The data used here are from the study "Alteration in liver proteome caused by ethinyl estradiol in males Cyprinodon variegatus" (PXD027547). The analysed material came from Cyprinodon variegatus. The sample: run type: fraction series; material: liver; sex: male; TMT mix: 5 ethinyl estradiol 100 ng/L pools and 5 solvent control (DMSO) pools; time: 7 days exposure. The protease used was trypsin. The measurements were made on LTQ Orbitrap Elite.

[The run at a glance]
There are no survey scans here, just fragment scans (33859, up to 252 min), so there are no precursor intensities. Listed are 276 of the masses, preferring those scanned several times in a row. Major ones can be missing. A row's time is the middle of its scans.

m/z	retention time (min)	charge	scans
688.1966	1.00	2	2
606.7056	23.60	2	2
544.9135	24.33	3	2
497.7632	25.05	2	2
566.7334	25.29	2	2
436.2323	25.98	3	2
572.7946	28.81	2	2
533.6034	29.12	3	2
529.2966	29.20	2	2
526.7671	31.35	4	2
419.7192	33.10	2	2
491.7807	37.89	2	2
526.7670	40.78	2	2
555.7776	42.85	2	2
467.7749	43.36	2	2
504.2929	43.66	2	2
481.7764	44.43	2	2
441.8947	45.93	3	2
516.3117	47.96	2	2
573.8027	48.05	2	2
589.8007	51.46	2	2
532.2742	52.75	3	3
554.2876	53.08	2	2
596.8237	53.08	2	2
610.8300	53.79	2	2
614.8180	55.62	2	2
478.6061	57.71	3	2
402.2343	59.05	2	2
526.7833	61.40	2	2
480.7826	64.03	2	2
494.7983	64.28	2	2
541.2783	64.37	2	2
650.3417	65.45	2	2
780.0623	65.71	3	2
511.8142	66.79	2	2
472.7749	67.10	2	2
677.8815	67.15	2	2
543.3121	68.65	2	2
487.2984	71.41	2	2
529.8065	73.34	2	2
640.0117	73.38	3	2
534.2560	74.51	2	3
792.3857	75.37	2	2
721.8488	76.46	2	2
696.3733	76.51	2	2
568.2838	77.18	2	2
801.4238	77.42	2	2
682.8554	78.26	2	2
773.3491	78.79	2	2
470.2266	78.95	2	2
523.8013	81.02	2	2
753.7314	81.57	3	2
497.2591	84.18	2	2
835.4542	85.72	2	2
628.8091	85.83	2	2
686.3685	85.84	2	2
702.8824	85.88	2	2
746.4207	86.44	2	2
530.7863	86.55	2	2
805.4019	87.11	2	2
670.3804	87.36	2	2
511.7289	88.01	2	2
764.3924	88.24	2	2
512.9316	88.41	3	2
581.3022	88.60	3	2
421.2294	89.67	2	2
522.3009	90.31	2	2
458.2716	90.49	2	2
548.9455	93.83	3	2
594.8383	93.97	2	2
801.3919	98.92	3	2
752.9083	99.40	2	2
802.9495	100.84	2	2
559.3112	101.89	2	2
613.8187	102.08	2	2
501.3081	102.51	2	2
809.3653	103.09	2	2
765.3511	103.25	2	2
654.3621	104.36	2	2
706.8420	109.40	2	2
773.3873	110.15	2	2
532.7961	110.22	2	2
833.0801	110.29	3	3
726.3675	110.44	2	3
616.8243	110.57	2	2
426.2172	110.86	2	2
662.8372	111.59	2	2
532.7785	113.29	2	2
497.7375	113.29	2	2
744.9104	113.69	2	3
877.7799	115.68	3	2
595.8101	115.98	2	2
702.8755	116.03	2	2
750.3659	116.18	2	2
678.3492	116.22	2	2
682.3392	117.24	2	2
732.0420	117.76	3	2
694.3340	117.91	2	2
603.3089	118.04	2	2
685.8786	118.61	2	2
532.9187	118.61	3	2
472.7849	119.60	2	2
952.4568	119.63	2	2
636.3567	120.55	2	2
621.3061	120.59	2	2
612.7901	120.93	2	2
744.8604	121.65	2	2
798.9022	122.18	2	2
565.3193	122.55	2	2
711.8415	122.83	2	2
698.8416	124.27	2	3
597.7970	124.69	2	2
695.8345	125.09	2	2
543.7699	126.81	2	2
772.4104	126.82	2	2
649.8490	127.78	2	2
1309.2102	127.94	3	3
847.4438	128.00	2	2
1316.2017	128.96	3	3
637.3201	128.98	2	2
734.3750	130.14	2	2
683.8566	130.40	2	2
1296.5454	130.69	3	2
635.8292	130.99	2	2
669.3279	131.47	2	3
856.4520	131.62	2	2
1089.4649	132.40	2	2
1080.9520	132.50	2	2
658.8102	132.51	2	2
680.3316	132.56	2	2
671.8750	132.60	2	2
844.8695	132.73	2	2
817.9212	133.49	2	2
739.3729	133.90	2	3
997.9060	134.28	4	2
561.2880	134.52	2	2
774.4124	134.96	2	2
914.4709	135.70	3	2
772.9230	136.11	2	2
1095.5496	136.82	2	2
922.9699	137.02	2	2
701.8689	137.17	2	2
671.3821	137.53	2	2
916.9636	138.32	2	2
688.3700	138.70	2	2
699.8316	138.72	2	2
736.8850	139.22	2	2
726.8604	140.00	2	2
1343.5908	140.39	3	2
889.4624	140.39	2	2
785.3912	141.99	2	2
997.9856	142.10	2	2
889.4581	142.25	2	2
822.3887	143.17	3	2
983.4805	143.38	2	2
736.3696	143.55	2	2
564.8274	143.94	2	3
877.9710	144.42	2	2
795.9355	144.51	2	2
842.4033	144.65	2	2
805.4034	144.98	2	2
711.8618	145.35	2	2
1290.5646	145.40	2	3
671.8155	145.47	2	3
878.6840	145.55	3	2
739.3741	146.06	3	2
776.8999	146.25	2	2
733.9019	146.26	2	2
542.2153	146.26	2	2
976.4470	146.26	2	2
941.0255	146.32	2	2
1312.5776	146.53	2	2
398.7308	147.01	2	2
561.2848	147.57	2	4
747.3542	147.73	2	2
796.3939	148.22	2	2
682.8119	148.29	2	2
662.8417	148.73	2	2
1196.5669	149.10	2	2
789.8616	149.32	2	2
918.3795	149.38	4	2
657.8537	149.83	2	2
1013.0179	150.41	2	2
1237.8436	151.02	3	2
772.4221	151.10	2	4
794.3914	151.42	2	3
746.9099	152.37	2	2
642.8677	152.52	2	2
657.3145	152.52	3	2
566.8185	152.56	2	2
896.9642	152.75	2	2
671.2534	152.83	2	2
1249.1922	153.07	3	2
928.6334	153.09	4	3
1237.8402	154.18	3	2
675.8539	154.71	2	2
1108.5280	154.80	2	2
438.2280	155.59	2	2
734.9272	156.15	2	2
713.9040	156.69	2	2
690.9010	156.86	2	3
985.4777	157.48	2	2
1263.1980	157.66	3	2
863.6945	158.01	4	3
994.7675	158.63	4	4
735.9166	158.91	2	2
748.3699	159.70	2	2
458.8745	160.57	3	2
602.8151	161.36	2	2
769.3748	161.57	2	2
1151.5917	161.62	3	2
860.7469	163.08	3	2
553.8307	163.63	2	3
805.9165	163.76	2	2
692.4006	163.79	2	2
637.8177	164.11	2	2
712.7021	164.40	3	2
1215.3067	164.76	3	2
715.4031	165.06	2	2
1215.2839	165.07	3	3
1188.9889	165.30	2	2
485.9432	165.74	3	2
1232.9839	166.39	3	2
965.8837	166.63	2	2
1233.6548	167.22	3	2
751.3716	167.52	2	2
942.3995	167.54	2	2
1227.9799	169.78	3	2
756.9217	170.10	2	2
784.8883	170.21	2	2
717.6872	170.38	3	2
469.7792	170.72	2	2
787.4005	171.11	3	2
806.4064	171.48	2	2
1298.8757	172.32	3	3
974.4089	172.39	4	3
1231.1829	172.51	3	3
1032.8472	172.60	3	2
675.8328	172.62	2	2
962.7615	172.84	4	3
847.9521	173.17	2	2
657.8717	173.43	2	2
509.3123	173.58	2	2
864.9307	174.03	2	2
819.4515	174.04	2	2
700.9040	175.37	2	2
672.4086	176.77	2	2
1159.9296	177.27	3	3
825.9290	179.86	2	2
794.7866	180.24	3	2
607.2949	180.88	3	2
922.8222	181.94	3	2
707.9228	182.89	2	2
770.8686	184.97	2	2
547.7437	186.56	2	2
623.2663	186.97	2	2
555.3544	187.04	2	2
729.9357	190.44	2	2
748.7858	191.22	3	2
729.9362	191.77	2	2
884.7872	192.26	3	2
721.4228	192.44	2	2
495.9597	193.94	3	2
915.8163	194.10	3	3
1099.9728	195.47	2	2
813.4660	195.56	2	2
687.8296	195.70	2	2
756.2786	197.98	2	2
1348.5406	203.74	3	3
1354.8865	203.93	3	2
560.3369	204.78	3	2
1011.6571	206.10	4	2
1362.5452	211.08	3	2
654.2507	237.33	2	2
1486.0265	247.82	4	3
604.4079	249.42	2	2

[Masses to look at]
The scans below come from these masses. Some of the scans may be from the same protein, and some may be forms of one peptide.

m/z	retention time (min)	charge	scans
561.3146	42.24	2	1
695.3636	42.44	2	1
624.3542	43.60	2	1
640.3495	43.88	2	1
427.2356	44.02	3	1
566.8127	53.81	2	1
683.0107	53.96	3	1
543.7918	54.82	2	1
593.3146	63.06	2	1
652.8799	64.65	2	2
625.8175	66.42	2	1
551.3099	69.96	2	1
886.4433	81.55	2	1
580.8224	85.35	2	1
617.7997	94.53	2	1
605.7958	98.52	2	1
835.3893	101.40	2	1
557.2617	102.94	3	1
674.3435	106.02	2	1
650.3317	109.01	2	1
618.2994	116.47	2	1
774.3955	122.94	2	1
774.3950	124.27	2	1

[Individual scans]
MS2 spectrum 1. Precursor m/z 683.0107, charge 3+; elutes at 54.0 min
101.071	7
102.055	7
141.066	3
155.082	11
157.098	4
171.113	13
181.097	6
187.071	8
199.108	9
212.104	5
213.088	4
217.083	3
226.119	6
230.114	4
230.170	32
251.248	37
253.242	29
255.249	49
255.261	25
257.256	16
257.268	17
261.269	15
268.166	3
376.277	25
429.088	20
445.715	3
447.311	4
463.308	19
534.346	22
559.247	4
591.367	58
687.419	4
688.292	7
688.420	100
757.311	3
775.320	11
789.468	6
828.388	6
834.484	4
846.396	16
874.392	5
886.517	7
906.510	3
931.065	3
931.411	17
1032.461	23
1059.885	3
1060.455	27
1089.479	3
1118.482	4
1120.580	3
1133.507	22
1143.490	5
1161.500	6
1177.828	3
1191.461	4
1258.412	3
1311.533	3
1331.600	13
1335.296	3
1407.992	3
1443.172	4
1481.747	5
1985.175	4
Candidates, best first:
- TDRGEESVGETPTPGASK(tmt): confident
Protein: Splicing factor 3B subunit 1 (A0A3Q2CCI5)
Ion assignments: y1 = 376.277; y2 = 463.308; y3 = 534.346; y4 = 591.367; y5 = 688.420; y6 = 789.468; y7 = 886.517; b2 = 217.083; b5 = 559.247; b6 = 688.292; b7 = 775.320; b8 = 874.392; b9 = 931.411; b10 = 1060.455; b11 = 1161.500; b7-H2O = 757.311; b11-H2O = 1143.490; a8 = 846.396; a10 = 1032.461; a11 = 1133.507; internal PG = 155.082; internal VG = 157.098; internal TP-CO = 171.113; internal TP-H2O = 181.097; internal GE = 187.071; internal TP = 199.108; internal PGA = 226.119; Imm-E = 102.055; tag ion = 230.170

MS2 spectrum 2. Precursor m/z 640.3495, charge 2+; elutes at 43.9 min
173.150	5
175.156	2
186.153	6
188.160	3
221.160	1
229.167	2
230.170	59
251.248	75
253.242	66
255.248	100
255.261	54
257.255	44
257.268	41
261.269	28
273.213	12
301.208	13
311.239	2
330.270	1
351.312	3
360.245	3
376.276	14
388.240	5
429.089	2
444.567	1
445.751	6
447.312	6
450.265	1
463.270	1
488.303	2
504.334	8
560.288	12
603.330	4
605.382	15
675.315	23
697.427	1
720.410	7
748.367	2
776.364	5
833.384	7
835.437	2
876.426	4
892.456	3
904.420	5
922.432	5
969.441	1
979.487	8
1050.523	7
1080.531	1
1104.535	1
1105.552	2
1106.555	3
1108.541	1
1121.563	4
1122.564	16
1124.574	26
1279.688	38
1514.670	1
Candidates, best first:
- (tmt)-ASGDDTGAK(tmt): confident
Protein: Small ribosomal subunit protein eS1 (RPS3A, A0A3Q2DBU0)
Ion assignments: y1 = 376.276; y2 = 447.312; y3 = 504.334; y4 = 605.382; y5 = 720.410; y6 = 835.437; y7 = 892.456; y8 = 979.487; b1 = 301.208; b2 = 388.240; b4 = 560.288; b5 = 675.315; b6 = 776.364; b7 = 833.384; b8 = 904.420; a1 = 273.213; a2 = 360.245; a6 = 748.367; a8 = 876.426; precursor = 1279.688; tag ion = 230.170

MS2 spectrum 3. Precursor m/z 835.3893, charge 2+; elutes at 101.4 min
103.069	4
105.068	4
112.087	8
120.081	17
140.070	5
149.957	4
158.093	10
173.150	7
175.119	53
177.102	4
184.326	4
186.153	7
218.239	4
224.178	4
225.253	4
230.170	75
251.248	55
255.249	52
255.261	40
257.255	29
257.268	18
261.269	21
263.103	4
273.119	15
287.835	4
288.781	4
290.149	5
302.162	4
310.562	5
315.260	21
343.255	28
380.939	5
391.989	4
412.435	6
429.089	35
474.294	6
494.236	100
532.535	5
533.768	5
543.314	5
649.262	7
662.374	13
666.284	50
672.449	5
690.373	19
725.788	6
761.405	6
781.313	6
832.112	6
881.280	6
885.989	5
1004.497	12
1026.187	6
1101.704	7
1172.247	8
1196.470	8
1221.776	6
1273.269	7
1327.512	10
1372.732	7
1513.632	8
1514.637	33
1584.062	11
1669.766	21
Candidates, best first:
- (tmt)-LMSEAQDGN(deam)GFDR: confident
Protein: Peroxisomal carnitine O-octanoyltransferase (A0A3Q2C7X3)
Ion assignments: y1 = 175.119; y2 = 290.149; y4 = 494.236; y6 = 666.284; y7 = 781.313; y11 = 1196.470; y12 = 1327.512; b1 = 343.255; b2 = 474.294; b4 = 690.373; b5 = 761.405; b7 = 1004.497; y1-NH3 = 158.093; y2-NH3 = 273.119; y6-NH3 = 649.262; b3-H2O = 543.314; a1 = 315.260; a4 = 662.374; precursor = 1669.766; Imm-R-NH3 = 112.087; Imm-F = 120.081; tag ion = 230.170

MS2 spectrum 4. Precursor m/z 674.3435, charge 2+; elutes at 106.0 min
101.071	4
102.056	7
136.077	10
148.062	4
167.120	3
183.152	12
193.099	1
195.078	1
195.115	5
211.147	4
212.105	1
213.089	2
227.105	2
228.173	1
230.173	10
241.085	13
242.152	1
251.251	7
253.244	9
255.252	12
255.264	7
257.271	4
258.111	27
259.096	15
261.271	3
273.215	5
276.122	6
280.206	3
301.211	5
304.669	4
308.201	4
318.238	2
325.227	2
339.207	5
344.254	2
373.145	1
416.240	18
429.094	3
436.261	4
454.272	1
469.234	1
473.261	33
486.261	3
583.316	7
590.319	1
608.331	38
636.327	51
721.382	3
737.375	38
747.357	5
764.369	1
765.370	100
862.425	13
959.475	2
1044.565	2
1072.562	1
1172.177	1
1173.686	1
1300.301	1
Candidates, best first:
- (tmt)-ADGYEPPIQE: fairly confident
Protein: Small ribosomal subunit protein eS1 (RPS3A, A0A3Q2DBU0)
Ion assignments: y1 = 148.062; y2 = 276.122; y4 = 486.261; y5 = 583.316; b1 = 301.211; b2 = 416.240; b3 = 473.261; b4 = 636.327; b5 = 765.370; b6 = 862.425; b7 = 959.475; b8 = 1072.562; y2-H2O = 258.111; y2-NH3 = 259.096; y4-NH3 = 469.234; b5-H2O = 747.357; a1 = 273.215; a4 = 608.331; a5 = 737.375; a8 = 1044.565; internal PP-CO = 167.120; internal PI-CO = 183.152; internal PP = 195.115; internal PI = 211.147; internal EP = 227.105; internal IQ = 242.152; internal PPI = 308.201; internal PIQ = 339.207; internal PPIQ = 436.261; Imm-Q = 101.071; Imm-E = 102.056; Imm-Y = 136.077; tag ion = 230.173

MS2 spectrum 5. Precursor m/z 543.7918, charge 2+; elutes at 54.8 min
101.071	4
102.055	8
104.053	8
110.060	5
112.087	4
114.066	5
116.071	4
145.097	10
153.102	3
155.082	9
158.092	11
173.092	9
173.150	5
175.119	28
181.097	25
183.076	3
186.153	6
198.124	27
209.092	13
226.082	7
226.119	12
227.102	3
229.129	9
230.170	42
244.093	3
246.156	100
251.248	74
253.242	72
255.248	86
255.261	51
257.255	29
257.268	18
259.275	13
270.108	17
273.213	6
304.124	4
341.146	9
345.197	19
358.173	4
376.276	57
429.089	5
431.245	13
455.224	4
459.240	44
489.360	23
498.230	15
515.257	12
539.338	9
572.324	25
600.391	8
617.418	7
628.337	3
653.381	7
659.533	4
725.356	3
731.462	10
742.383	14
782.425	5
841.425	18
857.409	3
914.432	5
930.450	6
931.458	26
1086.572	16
Candidates, best first: none found

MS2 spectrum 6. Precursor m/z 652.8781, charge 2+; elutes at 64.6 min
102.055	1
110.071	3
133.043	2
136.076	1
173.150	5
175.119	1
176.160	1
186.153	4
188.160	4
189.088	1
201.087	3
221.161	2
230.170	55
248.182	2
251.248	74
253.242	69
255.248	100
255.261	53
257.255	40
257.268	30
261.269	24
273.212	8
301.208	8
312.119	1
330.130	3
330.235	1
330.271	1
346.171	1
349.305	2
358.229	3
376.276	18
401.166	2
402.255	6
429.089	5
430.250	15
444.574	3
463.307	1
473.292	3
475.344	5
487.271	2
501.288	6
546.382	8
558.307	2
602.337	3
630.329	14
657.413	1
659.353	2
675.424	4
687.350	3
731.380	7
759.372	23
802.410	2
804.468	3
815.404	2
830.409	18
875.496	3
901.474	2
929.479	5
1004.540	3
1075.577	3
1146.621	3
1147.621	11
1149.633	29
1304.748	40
Candidates, best first:
- (tmt)-AEAEEAVK(tmt): confident
Protein: ELAV-like protein (A0A3Q2D760)
Ion assignments: y1 = 376.276; y2 = 475.344; y3 = 546.382; y4 = 675.424; y5 = 804.468; y6 = 875.496; y7 = 1004.540; b1 = 301.208; b2 = 430.250; b3 = 501.288; b4 = 630.329; b5 = 759.372; b6 = 830.409; b7 = 929.479; y4-H2O = 657.413; a1 = 273.212; a2 = 402.255; a3 = 473.292; a4 = 602.337; a5 = 731.380; a6 = 802.410; precursor = 1304.748; Imm-E = 102.055; tag ion = 230.170

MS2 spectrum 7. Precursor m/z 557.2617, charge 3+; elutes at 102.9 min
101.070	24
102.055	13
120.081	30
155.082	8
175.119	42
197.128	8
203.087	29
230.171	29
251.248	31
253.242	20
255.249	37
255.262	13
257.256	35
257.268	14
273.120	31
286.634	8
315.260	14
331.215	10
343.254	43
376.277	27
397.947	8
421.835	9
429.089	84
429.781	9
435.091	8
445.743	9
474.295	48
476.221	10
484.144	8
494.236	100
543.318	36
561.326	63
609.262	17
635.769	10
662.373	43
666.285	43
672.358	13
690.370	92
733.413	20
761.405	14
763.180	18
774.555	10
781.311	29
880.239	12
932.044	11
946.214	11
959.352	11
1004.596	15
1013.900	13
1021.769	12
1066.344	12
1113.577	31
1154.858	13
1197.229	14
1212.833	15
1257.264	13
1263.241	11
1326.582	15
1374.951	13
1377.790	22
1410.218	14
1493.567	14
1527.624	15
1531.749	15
The same neutral mass as scan 3, in a different charge state, but 2 min later. Shared peaks include scan 3's b1, b2, b4, b5, y1, y4, y6 and y7.
Candidates, best first:
- (tmt)-LMSEAQDGN(deam)GFDR: confident
Protein: Peroxisomal carnitine O-octanoyltransferase (A0A3Q2C7X3)
Ion assignments: y1 = 175.119; y4 = 494.236; y5 = 609.262; y6 = 666.285; y7 = 781.311; b1 = 343.254; b2 = 474.295; b3 = 561.326; b4 = 690.370; b5 = 761.405; y2-NH3 = 273.120; y4-H2O = 476.221; b3-H2O = 543.318; b4-H2O = 672.358; a1 = 315.260; a4 = 662.373; a5 = 733.413; Imm-Q = 101.070; Imm-E = 102.055; Imm-F = 120.081; tag ion = 230.171

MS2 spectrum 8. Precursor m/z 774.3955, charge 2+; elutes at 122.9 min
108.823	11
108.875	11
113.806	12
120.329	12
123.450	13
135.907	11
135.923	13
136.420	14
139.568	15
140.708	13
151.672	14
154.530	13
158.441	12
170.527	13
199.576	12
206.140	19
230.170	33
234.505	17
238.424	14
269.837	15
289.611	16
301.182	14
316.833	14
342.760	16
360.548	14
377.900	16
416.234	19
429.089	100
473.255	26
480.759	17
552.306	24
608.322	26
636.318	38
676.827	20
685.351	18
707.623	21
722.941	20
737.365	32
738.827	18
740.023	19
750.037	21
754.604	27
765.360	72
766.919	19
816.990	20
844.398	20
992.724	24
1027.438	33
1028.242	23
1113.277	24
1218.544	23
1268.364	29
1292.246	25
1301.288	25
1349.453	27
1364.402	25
Against scan 4, this peptide measures about 200.10 Da heavier. Recurring here: scan 4's b2, b3, b4 and b5.
Candidates, best first:
- (tmt)-ADGYEPPIQETV: fairly confident
Protein: Small ribosomal subunit protein eS1 (RPS3A, A0A3Q2DBU0)
Ion assignments: b2 = 416.234; b3 = 473.255; b4 = 636.318; b5 = 765.360; b6-H2O = 844.398; a4 = 608.322; a5 = 737.365; tag ion = 230.170

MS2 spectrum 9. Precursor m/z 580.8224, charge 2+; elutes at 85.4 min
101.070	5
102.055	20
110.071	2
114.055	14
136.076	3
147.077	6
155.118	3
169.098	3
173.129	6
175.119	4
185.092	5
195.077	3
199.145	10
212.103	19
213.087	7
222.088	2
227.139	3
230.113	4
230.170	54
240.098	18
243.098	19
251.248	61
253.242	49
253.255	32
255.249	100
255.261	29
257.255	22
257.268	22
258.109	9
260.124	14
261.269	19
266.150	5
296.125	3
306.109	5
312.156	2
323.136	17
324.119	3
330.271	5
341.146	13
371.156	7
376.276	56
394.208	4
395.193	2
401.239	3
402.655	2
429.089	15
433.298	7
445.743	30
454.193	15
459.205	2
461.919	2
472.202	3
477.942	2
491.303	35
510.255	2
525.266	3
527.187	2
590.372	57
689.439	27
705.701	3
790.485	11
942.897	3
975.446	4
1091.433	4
Candidates, best first:
- (ac)-AEQTVVDK(tmt): confident
Protein: threonine--tRNA ligase (A0A3Q2CWQ3)
Ion assignments: y1 = 376.276; y2 = 491.303; y3 = 590.372; y4 = 689.439; y5 = 790.485; b1 = 114.055; b2 = 243.098; b3 = 371.156; b4 = 472.202; b4-H2O = 454.193; Imm-Q = 101.070; Imm-E = 102.055; tag ion = 230.170

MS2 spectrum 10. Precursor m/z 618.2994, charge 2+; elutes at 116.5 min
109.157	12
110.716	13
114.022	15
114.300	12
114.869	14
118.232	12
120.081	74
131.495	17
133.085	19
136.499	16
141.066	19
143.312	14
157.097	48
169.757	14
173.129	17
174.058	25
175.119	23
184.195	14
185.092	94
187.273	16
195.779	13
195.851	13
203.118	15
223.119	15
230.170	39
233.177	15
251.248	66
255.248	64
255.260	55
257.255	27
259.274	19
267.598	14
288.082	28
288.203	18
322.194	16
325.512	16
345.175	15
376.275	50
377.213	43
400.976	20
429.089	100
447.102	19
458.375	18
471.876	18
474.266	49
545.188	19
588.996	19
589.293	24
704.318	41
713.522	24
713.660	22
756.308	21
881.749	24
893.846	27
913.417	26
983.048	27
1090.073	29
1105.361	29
Candidates, best first: no peptide assigned

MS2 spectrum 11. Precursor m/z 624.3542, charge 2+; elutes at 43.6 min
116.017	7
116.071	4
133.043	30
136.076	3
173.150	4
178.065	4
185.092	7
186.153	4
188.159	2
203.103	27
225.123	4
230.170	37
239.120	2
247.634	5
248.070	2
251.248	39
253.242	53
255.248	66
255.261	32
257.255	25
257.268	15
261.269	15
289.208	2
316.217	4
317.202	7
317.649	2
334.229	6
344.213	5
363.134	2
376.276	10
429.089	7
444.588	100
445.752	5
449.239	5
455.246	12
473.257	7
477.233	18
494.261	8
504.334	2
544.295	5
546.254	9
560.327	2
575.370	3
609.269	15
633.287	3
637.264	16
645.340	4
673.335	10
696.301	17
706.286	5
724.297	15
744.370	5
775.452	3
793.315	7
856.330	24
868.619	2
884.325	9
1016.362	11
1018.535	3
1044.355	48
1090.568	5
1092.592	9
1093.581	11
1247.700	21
Candidates, best first:
- (tmt)-NEAEAQK(tmt): fairly confident
Protein: RAB GTPase activating protein 1 like (RABGAP1L, A0A3Q2D3M7)
Ion assignments: y1 = 376.276; y2 = 504.334; y3 = 575.370; y5 = 775.452; b1 = 344.213; b2 = 473.257; b3 = 544.295; b4 = 673.335; b5 = 744.370; b2-H2O = 455.246; a1 = 316.217; a4 = 645.340; precursor = 1247.700; tag ion = 230.170

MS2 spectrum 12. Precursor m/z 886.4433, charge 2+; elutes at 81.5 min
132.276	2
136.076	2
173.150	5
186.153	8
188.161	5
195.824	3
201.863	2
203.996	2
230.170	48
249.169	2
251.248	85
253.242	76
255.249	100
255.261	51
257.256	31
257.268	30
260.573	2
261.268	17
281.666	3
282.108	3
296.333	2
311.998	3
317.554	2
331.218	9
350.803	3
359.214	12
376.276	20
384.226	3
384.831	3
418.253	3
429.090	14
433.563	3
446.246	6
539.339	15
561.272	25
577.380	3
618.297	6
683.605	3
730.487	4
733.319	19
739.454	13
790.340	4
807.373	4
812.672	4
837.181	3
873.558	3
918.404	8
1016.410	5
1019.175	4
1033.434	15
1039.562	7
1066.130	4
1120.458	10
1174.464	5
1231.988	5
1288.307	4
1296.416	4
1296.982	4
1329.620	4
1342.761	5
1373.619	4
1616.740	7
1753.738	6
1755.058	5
Candidates, best first:
- (tmt)-ESDGDGQDSLYK(tmt): confident
Protein: RAB GTPase activating protein 1 like (RABGAP1L, A0A3Q2D3M7)
Ion assignments: y1 = 376.276; y2 = 539.339; y4 = 739.454; y7 = 1039.562; b1 = 359.214; b2 = 446.246; b3 = 561.272; b4 = 618.297; b5 = 733.319; b6 = 790.340; b7 = 918.404; b8 = 1033.434; b9 = 1120.458; b8-NH3 = 1016.410; a1 = 331.218; a2 = 418.253; Imm-Y = 136.076; tag ion = 230.170

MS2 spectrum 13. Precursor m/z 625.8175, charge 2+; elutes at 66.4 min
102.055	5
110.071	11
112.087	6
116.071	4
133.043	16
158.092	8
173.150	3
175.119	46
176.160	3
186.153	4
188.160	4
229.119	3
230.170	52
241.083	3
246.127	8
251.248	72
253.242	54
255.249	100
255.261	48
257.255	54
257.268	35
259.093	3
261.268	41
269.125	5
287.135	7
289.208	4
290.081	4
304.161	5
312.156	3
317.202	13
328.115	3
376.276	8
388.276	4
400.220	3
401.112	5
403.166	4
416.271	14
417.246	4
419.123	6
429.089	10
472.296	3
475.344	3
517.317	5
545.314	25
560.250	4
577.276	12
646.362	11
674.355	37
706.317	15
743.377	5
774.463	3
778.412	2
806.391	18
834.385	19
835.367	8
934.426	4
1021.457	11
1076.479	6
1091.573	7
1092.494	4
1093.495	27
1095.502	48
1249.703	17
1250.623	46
Candidates, best first:
- (tmt)-SVEEC(cam)IER: confident
Protein: threonine--tRNA ligase (A0A3Q2CWQ3)
Ion assignments: y1 = 175.119; y2 = 304.161; y3 = 417.246; y4 = 577.276; y5 = 706.317; y6 = 835.367; y7 = 934.426; b1 = 317.202; b2 = 416.271; b3 = 545.314; b4 = 674.355; b5 = 834.385; y1-NH3 = 158.092; y2-NH3 = 287.135; y3-NH3 = 400.220; y4-NH3 = 560.250; a1 = 289.208; a2 = 388.276; a3 = 517.317; a4 = 646.362; a5 = 806.391; precursor = 1250.623; internal EEC(cam)-H2O = 401.112; internal EC(cam)I = 403.166; internal EEC(cam) = 419.123; Imm-E = 102.055; Imm-R-NH3 = 112.087; Imm-C(cam) = 133.043; tag ion = 230.170

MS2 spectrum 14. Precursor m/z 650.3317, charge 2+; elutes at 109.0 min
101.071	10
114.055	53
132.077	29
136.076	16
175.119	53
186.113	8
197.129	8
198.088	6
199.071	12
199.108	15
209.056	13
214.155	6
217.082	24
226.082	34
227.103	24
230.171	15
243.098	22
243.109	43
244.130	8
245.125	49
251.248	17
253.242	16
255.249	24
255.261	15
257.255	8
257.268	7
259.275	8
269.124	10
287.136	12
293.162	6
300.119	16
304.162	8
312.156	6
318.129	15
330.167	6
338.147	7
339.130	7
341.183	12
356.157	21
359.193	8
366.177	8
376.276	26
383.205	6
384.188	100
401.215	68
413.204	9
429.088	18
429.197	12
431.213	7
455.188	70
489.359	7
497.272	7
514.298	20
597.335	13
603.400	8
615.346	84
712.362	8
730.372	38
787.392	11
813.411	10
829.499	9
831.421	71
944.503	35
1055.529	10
Candidates, best first:
- (ac)-ANQLTDTLPER: confident
Protein: Peroxisomal carnitine O-octanoyltransferase (A0A3Q2C7X3)
Ion assignments: y1 = 175.119; y2 = 304.162; y3 = 401.215; y4 = 514.298; y5 = 615.346; y6 = 730.372; y7 = 831.421; y8 = 944.503; b1 = 114.055; b3 = 356.157; y2-NH3 = 287.136; y3-H2O = 383.205; y3-NH3 = 384.188; y4-NH3 = 497.272; y5-H2O = 597.335; y6-H2O = 712.362; y7-H2O = 813.411; y9-NH3 = 1055.529; b3-H2O = 338.147; b3-NH3 = 339.130; internal TD-H2O = 199.071; internal PE-CO = 199.108; internal TD = 217.082; internal PE = 227.103; internal NQ = 243.109; internal TDT-H2O = 300.119; internal LTD-H2O = 312.156; internal TDT = 318.129; internal LTD = 330.167; internal LTDT = 431.213; Imm-Q = 101.071

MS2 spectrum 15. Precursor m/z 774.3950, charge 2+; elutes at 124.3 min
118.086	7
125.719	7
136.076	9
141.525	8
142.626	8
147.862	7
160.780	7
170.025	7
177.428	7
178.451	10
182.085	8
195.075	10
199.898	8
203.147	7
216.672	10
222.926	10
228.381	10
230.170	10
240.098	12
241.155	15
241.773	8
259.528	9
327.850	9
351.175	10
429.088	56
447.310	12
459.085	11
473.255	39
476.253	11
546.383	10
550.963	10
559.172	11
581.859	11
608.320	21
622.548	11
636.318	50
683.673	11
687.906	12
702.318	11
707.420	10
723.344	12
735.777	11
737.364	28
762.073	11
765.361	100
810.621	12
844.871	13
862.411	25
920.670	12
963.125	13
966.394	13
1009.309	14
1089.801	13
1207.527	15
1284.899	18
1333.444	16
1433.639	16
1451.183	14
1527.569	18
Same precursor as scan 8. The peaks in common include that scan's b3, b4 and b5.
Candidates, best first:
- (tmt)-ADGYEPPIQETV: fairly confident
Protein: Small ribosomal subunit protein eS1 (RPS3A, A0A3Q2DBU0)
Ion assignments: y1 = 118.086; b3 = 473.255; b4 = 636.318; b5 = 765.361; b6 = 862.411; a4 = 608.320; a5 = 737.364; Imm-Y = 136.076; tag ion = 230.170

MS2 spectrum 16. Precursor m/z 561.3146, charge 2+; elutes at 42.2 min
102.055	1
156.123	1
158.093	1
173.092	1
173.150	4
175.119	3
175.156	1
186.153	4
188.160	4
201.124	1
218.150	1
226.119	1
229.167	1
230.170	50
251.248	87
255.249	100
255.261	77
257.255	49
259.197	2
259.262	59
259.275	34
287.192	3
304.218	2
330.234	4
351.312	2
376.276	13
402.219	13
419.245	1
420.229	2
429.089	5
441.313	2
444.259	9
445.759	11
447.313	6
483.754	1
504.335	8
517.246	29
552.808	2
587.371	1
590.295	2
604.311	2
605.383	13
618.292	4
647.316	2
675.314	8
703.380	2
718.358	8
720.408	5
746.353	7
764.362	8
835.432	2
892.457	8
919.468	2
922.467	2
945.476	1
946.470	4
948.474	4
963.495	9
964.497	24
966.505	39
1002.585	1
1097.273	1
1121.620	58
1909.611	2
Relative to scan 2, this peptide measures about 158.07 Da lighter. Recurring here: that scan's y1, y2, y3, y4, y5 and y6. Shifted by that mass: scan 2's b4 to 402.219 (b2 here), b5 to 517.246 (b3 here), b6 to 618.292 (b4 here), b7 to 675.314 (b5 here), b8 to 746.353 (b6 here).
Candidates, best first:
- (tmt)-GDDTGAK(tmt): fairly confident
Protein: Small ribosomal subunit protein eS1 (RPS3A, A0A3Q2DBU0)
Ion assignments: y1 = 376.276; y2 = 447.313; y3 = 504.335; y4 = 605.383; y5 = 720.408; y6 = 835.432; b1 = 287.192; b2 = 402.219; b3 = 517.246; b4 = 618.292; b5 = 675.314; b6 = 746.353; y4-H2O = 587.371; y5-NH3 = 703.380; a1 = 259.197; a4 = 590.295; a5 = 647.316; a6 = 718.358; precursor = 1121.620; tag ion = 230.170

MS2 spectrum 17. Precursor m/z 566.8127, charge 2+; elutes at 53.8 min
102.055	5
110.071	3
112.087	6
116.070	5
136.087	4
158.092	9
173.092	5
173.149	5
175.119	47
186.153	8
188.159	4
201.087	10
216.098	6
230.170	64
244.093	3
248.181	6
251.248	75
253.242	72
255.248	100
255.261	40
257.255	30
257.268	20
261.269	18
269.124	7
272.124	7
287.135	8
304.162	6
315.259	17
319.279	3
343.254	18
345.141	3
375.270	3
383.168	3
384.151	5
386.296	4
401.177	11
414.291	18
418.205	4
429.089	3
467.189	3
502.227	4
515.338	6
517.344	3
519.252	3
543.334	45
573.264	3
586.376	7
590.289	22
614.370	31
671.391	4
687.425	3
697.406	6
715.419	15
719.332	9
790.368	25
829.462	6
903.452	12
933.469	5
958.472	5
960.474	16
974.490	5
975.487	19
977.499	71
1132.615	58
Candidates, best first:
- (tmt)-LAEATNER: confident
Protein: Acyl-coenzyme A thioesterase 1-like (A0A3Q2GGX8)
Ion assignments: y1 = 175.119; y2 = 304.162; y3 = 418.205; y4 = 519.252; y5 = 590.289; y6 = 719.332; y7 = 790.368; b1 = 343.254; b2 = 414.291; b3 = 543.334; b4 = 614.370; b5 = 715.419; b6 = 829.462; y1-NH3 = 158.092; y2-NH3 = 287.135; y3-NH3 = 401.177; y4-NH3 = 502.227; y5-NH3 = 573.264; b5-H2O = 697.406; a1 = 315.259; a2 = 386.296; a3 = 515.338; a4 = 586.376; a5 = 687.425; precursor = 1132.615; internal AEA = 272.124; internal TNE = 345.141; Imm-E = 102.055; Imm-R-NH3 = 112.087; tag ion = 230.170

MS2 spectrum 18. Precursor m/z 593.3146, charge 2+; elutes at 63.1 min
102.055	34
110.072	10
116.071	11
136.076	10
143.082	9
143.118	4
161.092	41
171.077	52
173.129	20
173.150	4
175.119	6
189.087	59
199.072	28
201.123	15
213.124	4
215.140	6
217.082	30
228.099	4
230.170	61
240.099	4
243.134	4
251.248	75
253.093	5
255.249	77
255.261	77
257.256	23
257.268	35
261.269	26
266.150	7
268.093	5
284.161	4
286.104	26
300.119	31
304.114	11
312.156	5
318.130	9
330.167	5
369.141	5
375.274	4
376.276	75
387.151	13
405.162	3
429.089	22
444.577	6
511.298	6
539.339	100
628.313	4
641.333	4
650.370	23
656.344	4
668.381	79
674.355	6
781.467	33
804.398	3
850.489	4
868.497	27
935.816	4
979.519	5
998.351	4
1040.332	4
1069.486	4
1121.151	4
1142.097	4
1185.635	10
Candidates, best first:
- TSESLEYK(tmt): confident
Protein: Dihydroxyacetone phosphate acyltransferase-like (A0A3Q2EI18)
Ion assignments: y1 = 376.276; y2 = 539.339; y3 = 668.381; y4 = 781.467; y5 = 868.497; b2 = 189.087; b3 = 318.130; b4 = 405.162; y3-H2O = 650.370; y5-H2O = 850.489; b2-H2O = 171.077; b3-H2O = 300.119; b4-H2O = 387.151; a2 = 161.092; internal SL-CO = 173.129; internal SE-H2O = 199.072; internal SL = 201.123; internal LE-CO = 215.140; internal SE = 217.082; internal LE = 243.134; internal SES-H2O = 286.104; internal SES = 304.114; internal ESL-H2O = 312.156; internal ESL = 330.167; Imm-E = 102.055; Imm-Y = 136.076; tag ion = 230.170

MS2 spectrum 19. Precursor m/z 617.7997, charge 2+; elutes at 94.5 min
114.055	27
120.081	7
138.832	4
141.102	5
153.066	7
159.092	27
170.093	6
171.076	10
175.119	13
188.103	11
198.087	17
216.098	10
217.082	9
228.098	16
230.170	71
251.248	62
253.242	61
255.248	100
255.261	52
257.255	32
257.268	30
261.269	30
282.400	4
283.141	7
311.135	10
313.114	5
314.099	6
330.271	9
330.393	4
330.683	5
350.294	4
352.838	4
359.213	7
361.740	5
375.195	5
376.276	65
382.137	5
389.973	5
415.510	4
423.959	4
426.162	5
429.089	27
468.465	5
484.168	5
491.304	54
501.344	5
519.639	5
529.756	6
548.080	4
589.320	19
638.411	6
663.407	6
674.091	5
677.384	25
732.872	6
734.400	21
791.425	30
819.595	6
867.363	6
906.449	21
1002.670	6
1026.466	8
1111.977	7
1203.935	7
Candidates, best first:
- (ac)-ANTDGGWDK(tmt): confident
Protein: Dihydroxyacetone phosphate acyltransferase-like (A0A3Q2EI18)
Ion assignments: y1 = 376.276; y2 = 491.304; y3 = 677.384; y4 = 734.400; y5 = 791.425; y6 = 906.449; b1 = 114.055; b2 = 228.098; b3-H2O = 311.135; b4-H2O = 426.162; b5-NH3 = 484.168; Imm-W = 159.092; tag ion = 230.170

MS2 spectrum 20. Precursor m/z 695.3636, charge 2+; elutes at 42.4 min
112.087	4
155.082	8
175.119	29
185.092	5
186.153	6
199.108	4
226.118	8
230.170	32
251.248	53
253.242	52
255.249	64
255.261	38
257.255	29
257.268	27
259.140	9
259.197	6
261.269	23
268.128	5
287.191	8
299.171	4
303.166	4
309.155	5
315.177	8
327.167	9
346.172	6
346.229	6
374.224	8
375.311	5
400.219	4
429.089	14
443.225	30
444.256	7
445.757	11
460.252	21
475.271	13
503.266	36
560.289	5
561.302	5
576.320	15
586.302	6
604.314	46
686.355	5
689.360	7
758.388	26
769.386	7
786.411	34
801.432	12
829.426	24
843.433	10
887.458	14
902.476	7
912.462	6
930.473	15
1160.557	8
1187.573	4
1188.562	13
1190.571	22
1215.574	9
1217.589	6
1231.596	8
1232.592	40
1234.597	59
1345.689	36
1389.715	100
Candidates, best first:
- (tmt)-GSETPGATPSTR: confident
Protein: Splicing factor 3B subunit 1 (A0A3Q2CCI5)
Ion assignments: y1 = 175.119; y4 = 460.252; y5 = 561.302; y7 = 689.360; y8 = 786.411; y9 = 887.458; b1 = 287.191; b2 = 374.224; b3 = 503.266; b4 = 604.314; b6 = 758.388; b7 = 829.426; b8 = 930.473; y2-NH3 = 259.140; y3-NH3 = 346.172; y4-NH3 = 443.225; y8-NH3 = 769.386; b4-H2O = 586.302; b8-H2O = 912.462; a1 = 259.197; a2 = 346.229; a3 = 475.271; a4 = 576.320; a7 = 801.432; a8 = 902.476; precursor-H2O²⁺ = 686.355; precursor = 1389.715; internal PGA = 226.118; internal TPGA = 327.167; Imm-R-NH3 = 112.087; tag ion = 230.170

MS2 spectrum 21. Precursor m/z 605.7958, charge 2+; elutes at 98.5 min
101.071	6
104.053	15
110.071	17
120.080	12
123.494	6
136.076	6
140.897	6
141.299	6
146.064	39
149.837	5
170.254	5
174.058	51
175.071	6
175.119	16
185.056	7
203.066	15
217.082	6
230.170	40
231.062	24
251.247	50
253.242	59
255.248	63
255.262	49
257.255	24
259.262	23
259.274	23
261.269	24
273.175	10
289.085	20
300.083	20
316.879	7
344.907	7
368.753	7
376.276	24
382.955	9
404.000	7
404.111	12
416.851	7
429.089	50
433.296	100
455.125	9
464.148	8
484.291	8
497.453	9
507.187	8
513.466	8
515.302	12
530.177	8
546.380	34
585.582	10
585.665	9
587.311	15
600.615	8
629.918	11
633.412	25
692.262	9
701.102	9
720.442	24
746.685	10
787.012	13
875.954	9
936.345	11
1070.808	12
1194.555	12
Candidates, best first:
- (ac)-MDDSSSLGK(tmt): confident
Protein: RAB GTPase activating protein 1 like (RABGAP1L, A0A3Q2D3M7)
Ion assignments: y1 = 376.276; y2 = 433.296; y3 = 546.380; y4 = 633.412; y5 = 720.442; b1 = 174.058; b2 = 289.085; b3 = 404.111; a1 = 146.064; Imm-M = 104.053; tag ion = 230.170

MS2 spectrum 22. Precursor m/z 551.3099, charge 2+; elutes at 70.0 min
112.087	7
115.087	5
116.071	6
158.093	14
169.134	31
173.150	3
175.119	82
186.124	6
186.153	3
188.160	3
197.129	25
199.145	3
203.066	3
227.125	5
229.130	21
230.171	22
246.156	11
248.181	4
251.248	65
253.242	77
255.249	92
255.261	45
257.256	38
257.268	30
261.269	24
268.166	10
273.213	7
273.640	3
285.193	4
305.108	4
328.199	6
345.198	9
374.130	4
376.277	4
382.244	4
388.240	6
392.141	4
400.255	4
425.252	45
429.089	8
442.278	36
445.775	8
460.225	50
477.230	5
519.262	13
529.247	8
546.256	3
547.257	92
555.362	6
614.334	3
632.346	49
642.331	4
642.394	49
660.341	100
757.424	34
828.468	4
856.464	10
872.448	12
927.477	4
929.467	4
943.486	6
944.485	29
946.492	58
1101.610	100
Candidates, best first:
- (tmt)-DDSIPVAR: confident
Protein: Electron transfer flavoprotein-ubiquinone oxidoreductase (A0A3Q2DRP8)
Ion assignments: y1 = 175.119; y2 = 246.156; y4 = 442.278; y5 = 555.362; y6 = 642.394; y7 = 757.424; b1 = 345.198; b2 = 460.225; b3 = 547.257; b4 = 660.341; b6 = 856.464; y1-NH3 = 158.093; y2-NH3 = 229.130; y3-NH3 = 328.199; y4-NH3 = 425.252; b3-H2O = 529.247; b4-H2O = 642.331; a3 = 519.262; a4 = 632.346; a6 = 828.468; precursor = 1101.610; internal PV-CO = 169.134; internal PV = 197.129; internal DS = 203.066; internal PVA = 268.166; Imm-R-NH3 = 112.087; tag ion = 230.171

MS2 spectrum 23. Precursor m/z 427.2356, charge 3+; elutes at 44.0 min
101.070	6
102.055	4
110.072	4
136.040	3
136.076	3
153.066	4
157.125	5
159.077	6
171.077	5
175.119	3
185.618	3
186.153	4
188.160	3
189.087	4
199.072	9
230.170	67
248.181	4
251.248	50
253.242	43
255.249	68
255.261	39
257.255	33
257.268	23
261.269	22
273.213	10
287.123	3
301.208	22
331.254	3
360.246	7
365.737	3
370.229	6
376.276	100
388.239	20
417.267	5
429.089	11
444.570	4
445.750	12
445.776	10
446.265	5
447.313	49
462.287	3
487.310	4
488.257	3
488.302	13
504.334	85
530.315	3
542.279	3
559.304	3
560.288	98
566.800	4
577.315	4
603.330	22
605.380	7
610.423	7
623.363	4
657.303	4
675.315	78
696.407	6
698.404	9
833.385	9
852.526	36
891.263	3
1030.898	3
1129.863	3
Same neutral mass as scan 2, in a different charge state and at about the same time. Recurring here: that scan's b2, b4, b5, b7, y1, y2, y3 and y4.
Candidates, best first:
- (tmt)-ASGDDTGAK(tmt): confident
Protein: Small ribosomal subunit protein eS1 (RPS3A, A0A3Q2DBU0)
Ion assignments: y1 = 376.276; y2 = 447.313; y3 = 504.334; y4 = 605.380; b1 = 301.208; b2 = 388.239; b4 = 560.288; b5 = 675.315; b7 = 833.385; y3-NH3 = 487.310; b2-H2O = 370.229; b4-H2O = 542.279; b5-H2O = 657.303; a1 = 273.213; a2 = 360.246; a3 = 417.267; internal TG = 159.077; tag ion = 230.170

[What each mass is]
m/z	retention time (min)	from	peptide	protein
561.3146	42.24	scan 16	(tmt)-GDDTGAK(tmt)	RPS3A
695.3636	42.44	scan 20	(tmt)-GSETPGATPSTR	Splicing factor 3B subunit 1 (A0A3Q2CCI5)
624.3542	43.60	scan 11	(tmt)-NEAEAQK(tmt)	RABGAP1L
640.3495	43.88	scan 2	(tmt)-ASGDDTGAK(tmt)	RPS3A
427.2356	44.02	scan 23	(tmt)-ASGDDTGAK(tmt)	RPS3A
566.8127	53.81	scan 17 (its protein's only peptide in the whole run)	(tmt)-LAEATNER	Acyl-coenzyme A thioesterase 1-like (A0A3Q2GGX8) (rests on one peptide)
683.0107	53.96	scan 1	TDRGEESVGETPTPGASK(tmt)	Splicing factor 3B subunit 1 (A0A3Q2CCI5)
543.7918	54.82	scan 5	unassigned	-
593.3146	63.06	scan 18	TSESLEYK(tmt)	Dihydroxyacetone phosphate acyltransferase-like (A0A3Q2EI18)
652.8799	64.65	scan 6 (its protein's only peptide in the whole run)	(tmt)-AEAEEAVK(tmt)	ELAV-like protein (A0A3Q2D760) (rests on one peptide)
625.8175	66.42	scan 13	(tmt)-SVEEC(cam)IER	threonine--tRNA ligase (A0A3Q2CWQ3)
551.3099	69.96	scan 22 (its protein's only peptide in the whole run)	(tmt)-DDSIPVAR	Electron transfer flavoprotein-ubiquinone oxidoreductase (A0A3Q2DRP8) (rests on one peptide)
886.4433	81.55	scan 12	(tmt)-ESDGDGQDSLYK(tmt)	RABGAP1L
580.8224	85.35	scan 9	(ac)-AEQTVVDK(tmt)	threonine--tRNA ligase (A0A3Q2CWQ3)
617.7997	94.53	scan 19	(ac)-ANTDGGWDK(tmt)	Dihydroxyacetone phosphate acyltransferase-like (A0A3Q2EI18)
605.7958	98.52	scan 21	(ac)-MDDSSSLGK(tmt)	RABGAP1L
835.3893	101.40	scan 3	(tmt)-LMSEAQDGN(deam)GFDR	Peroxisomal carnitine O-octanoyltransferase (A0A3Q2C7X3)
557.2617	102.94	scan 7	(tmt)-LMSEAQDGN(deam)GFDR	Peroxisomal carnitine O-octanoyltransferase (A0A3Q2C7X3)
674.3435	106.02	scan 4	(tmt)-ADGYEPPIQE	RPS3A
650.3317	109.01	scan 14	(ac)-ANQLTDTLPER	Peroxisomal carnitine O-octanoyltransferase (A0A3Q2C7X3)
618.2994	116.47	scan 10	unassigned	-
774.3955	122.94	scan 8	(tmt)-ADGYEPPIQETV	RPS3A
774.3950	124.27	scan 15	(tmt)-ADGYEPPIQETV	RPS3A

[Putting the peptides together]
- Scans 1 and 20: 2 peptides of Splicing factor 3B subunit 1 (A0A3Q2CCI5). These scans cover residues 253-264 and 327-344 of its 1268 residues.
- Scans 2, 4, 8, 15, 16 and 23: 4 peptides of Small ribosomal subunit protein eS1 (RPS3A, A0A3Q2DBU0). These scans cover residues 243-251 and 255-266 of its 266 residues.
- Scans 3, 7 and 14: 2 peptides of Peroxisomal carnitine O-octanoyltransferase (A0A3Q2C7X3). These scans cover residues 2-12 and 493-505 of its 612 residues.
- Scans 9 and 13: 2 peptides of threonine--tRNA ligase (A0A3Q2CWQ3). These scans cover residues 2-9 and 700-707 of its 723 residues.
- Scans 11, 12 and 21: 3 peptides of RAB GTPase activating protein 1 like (RABGAP1L, A0A3Q2D3M7). These scans cover residues 1-9, 130-136 and 573-584 of its 1034 residues.
- Scans 18 and 19: 2 peptides of Dihydroxyacetone phosphate acyltransferase-like (A0A3Q2EI18). These scans cover residues 2-10 and 641-648 of its 678 residues.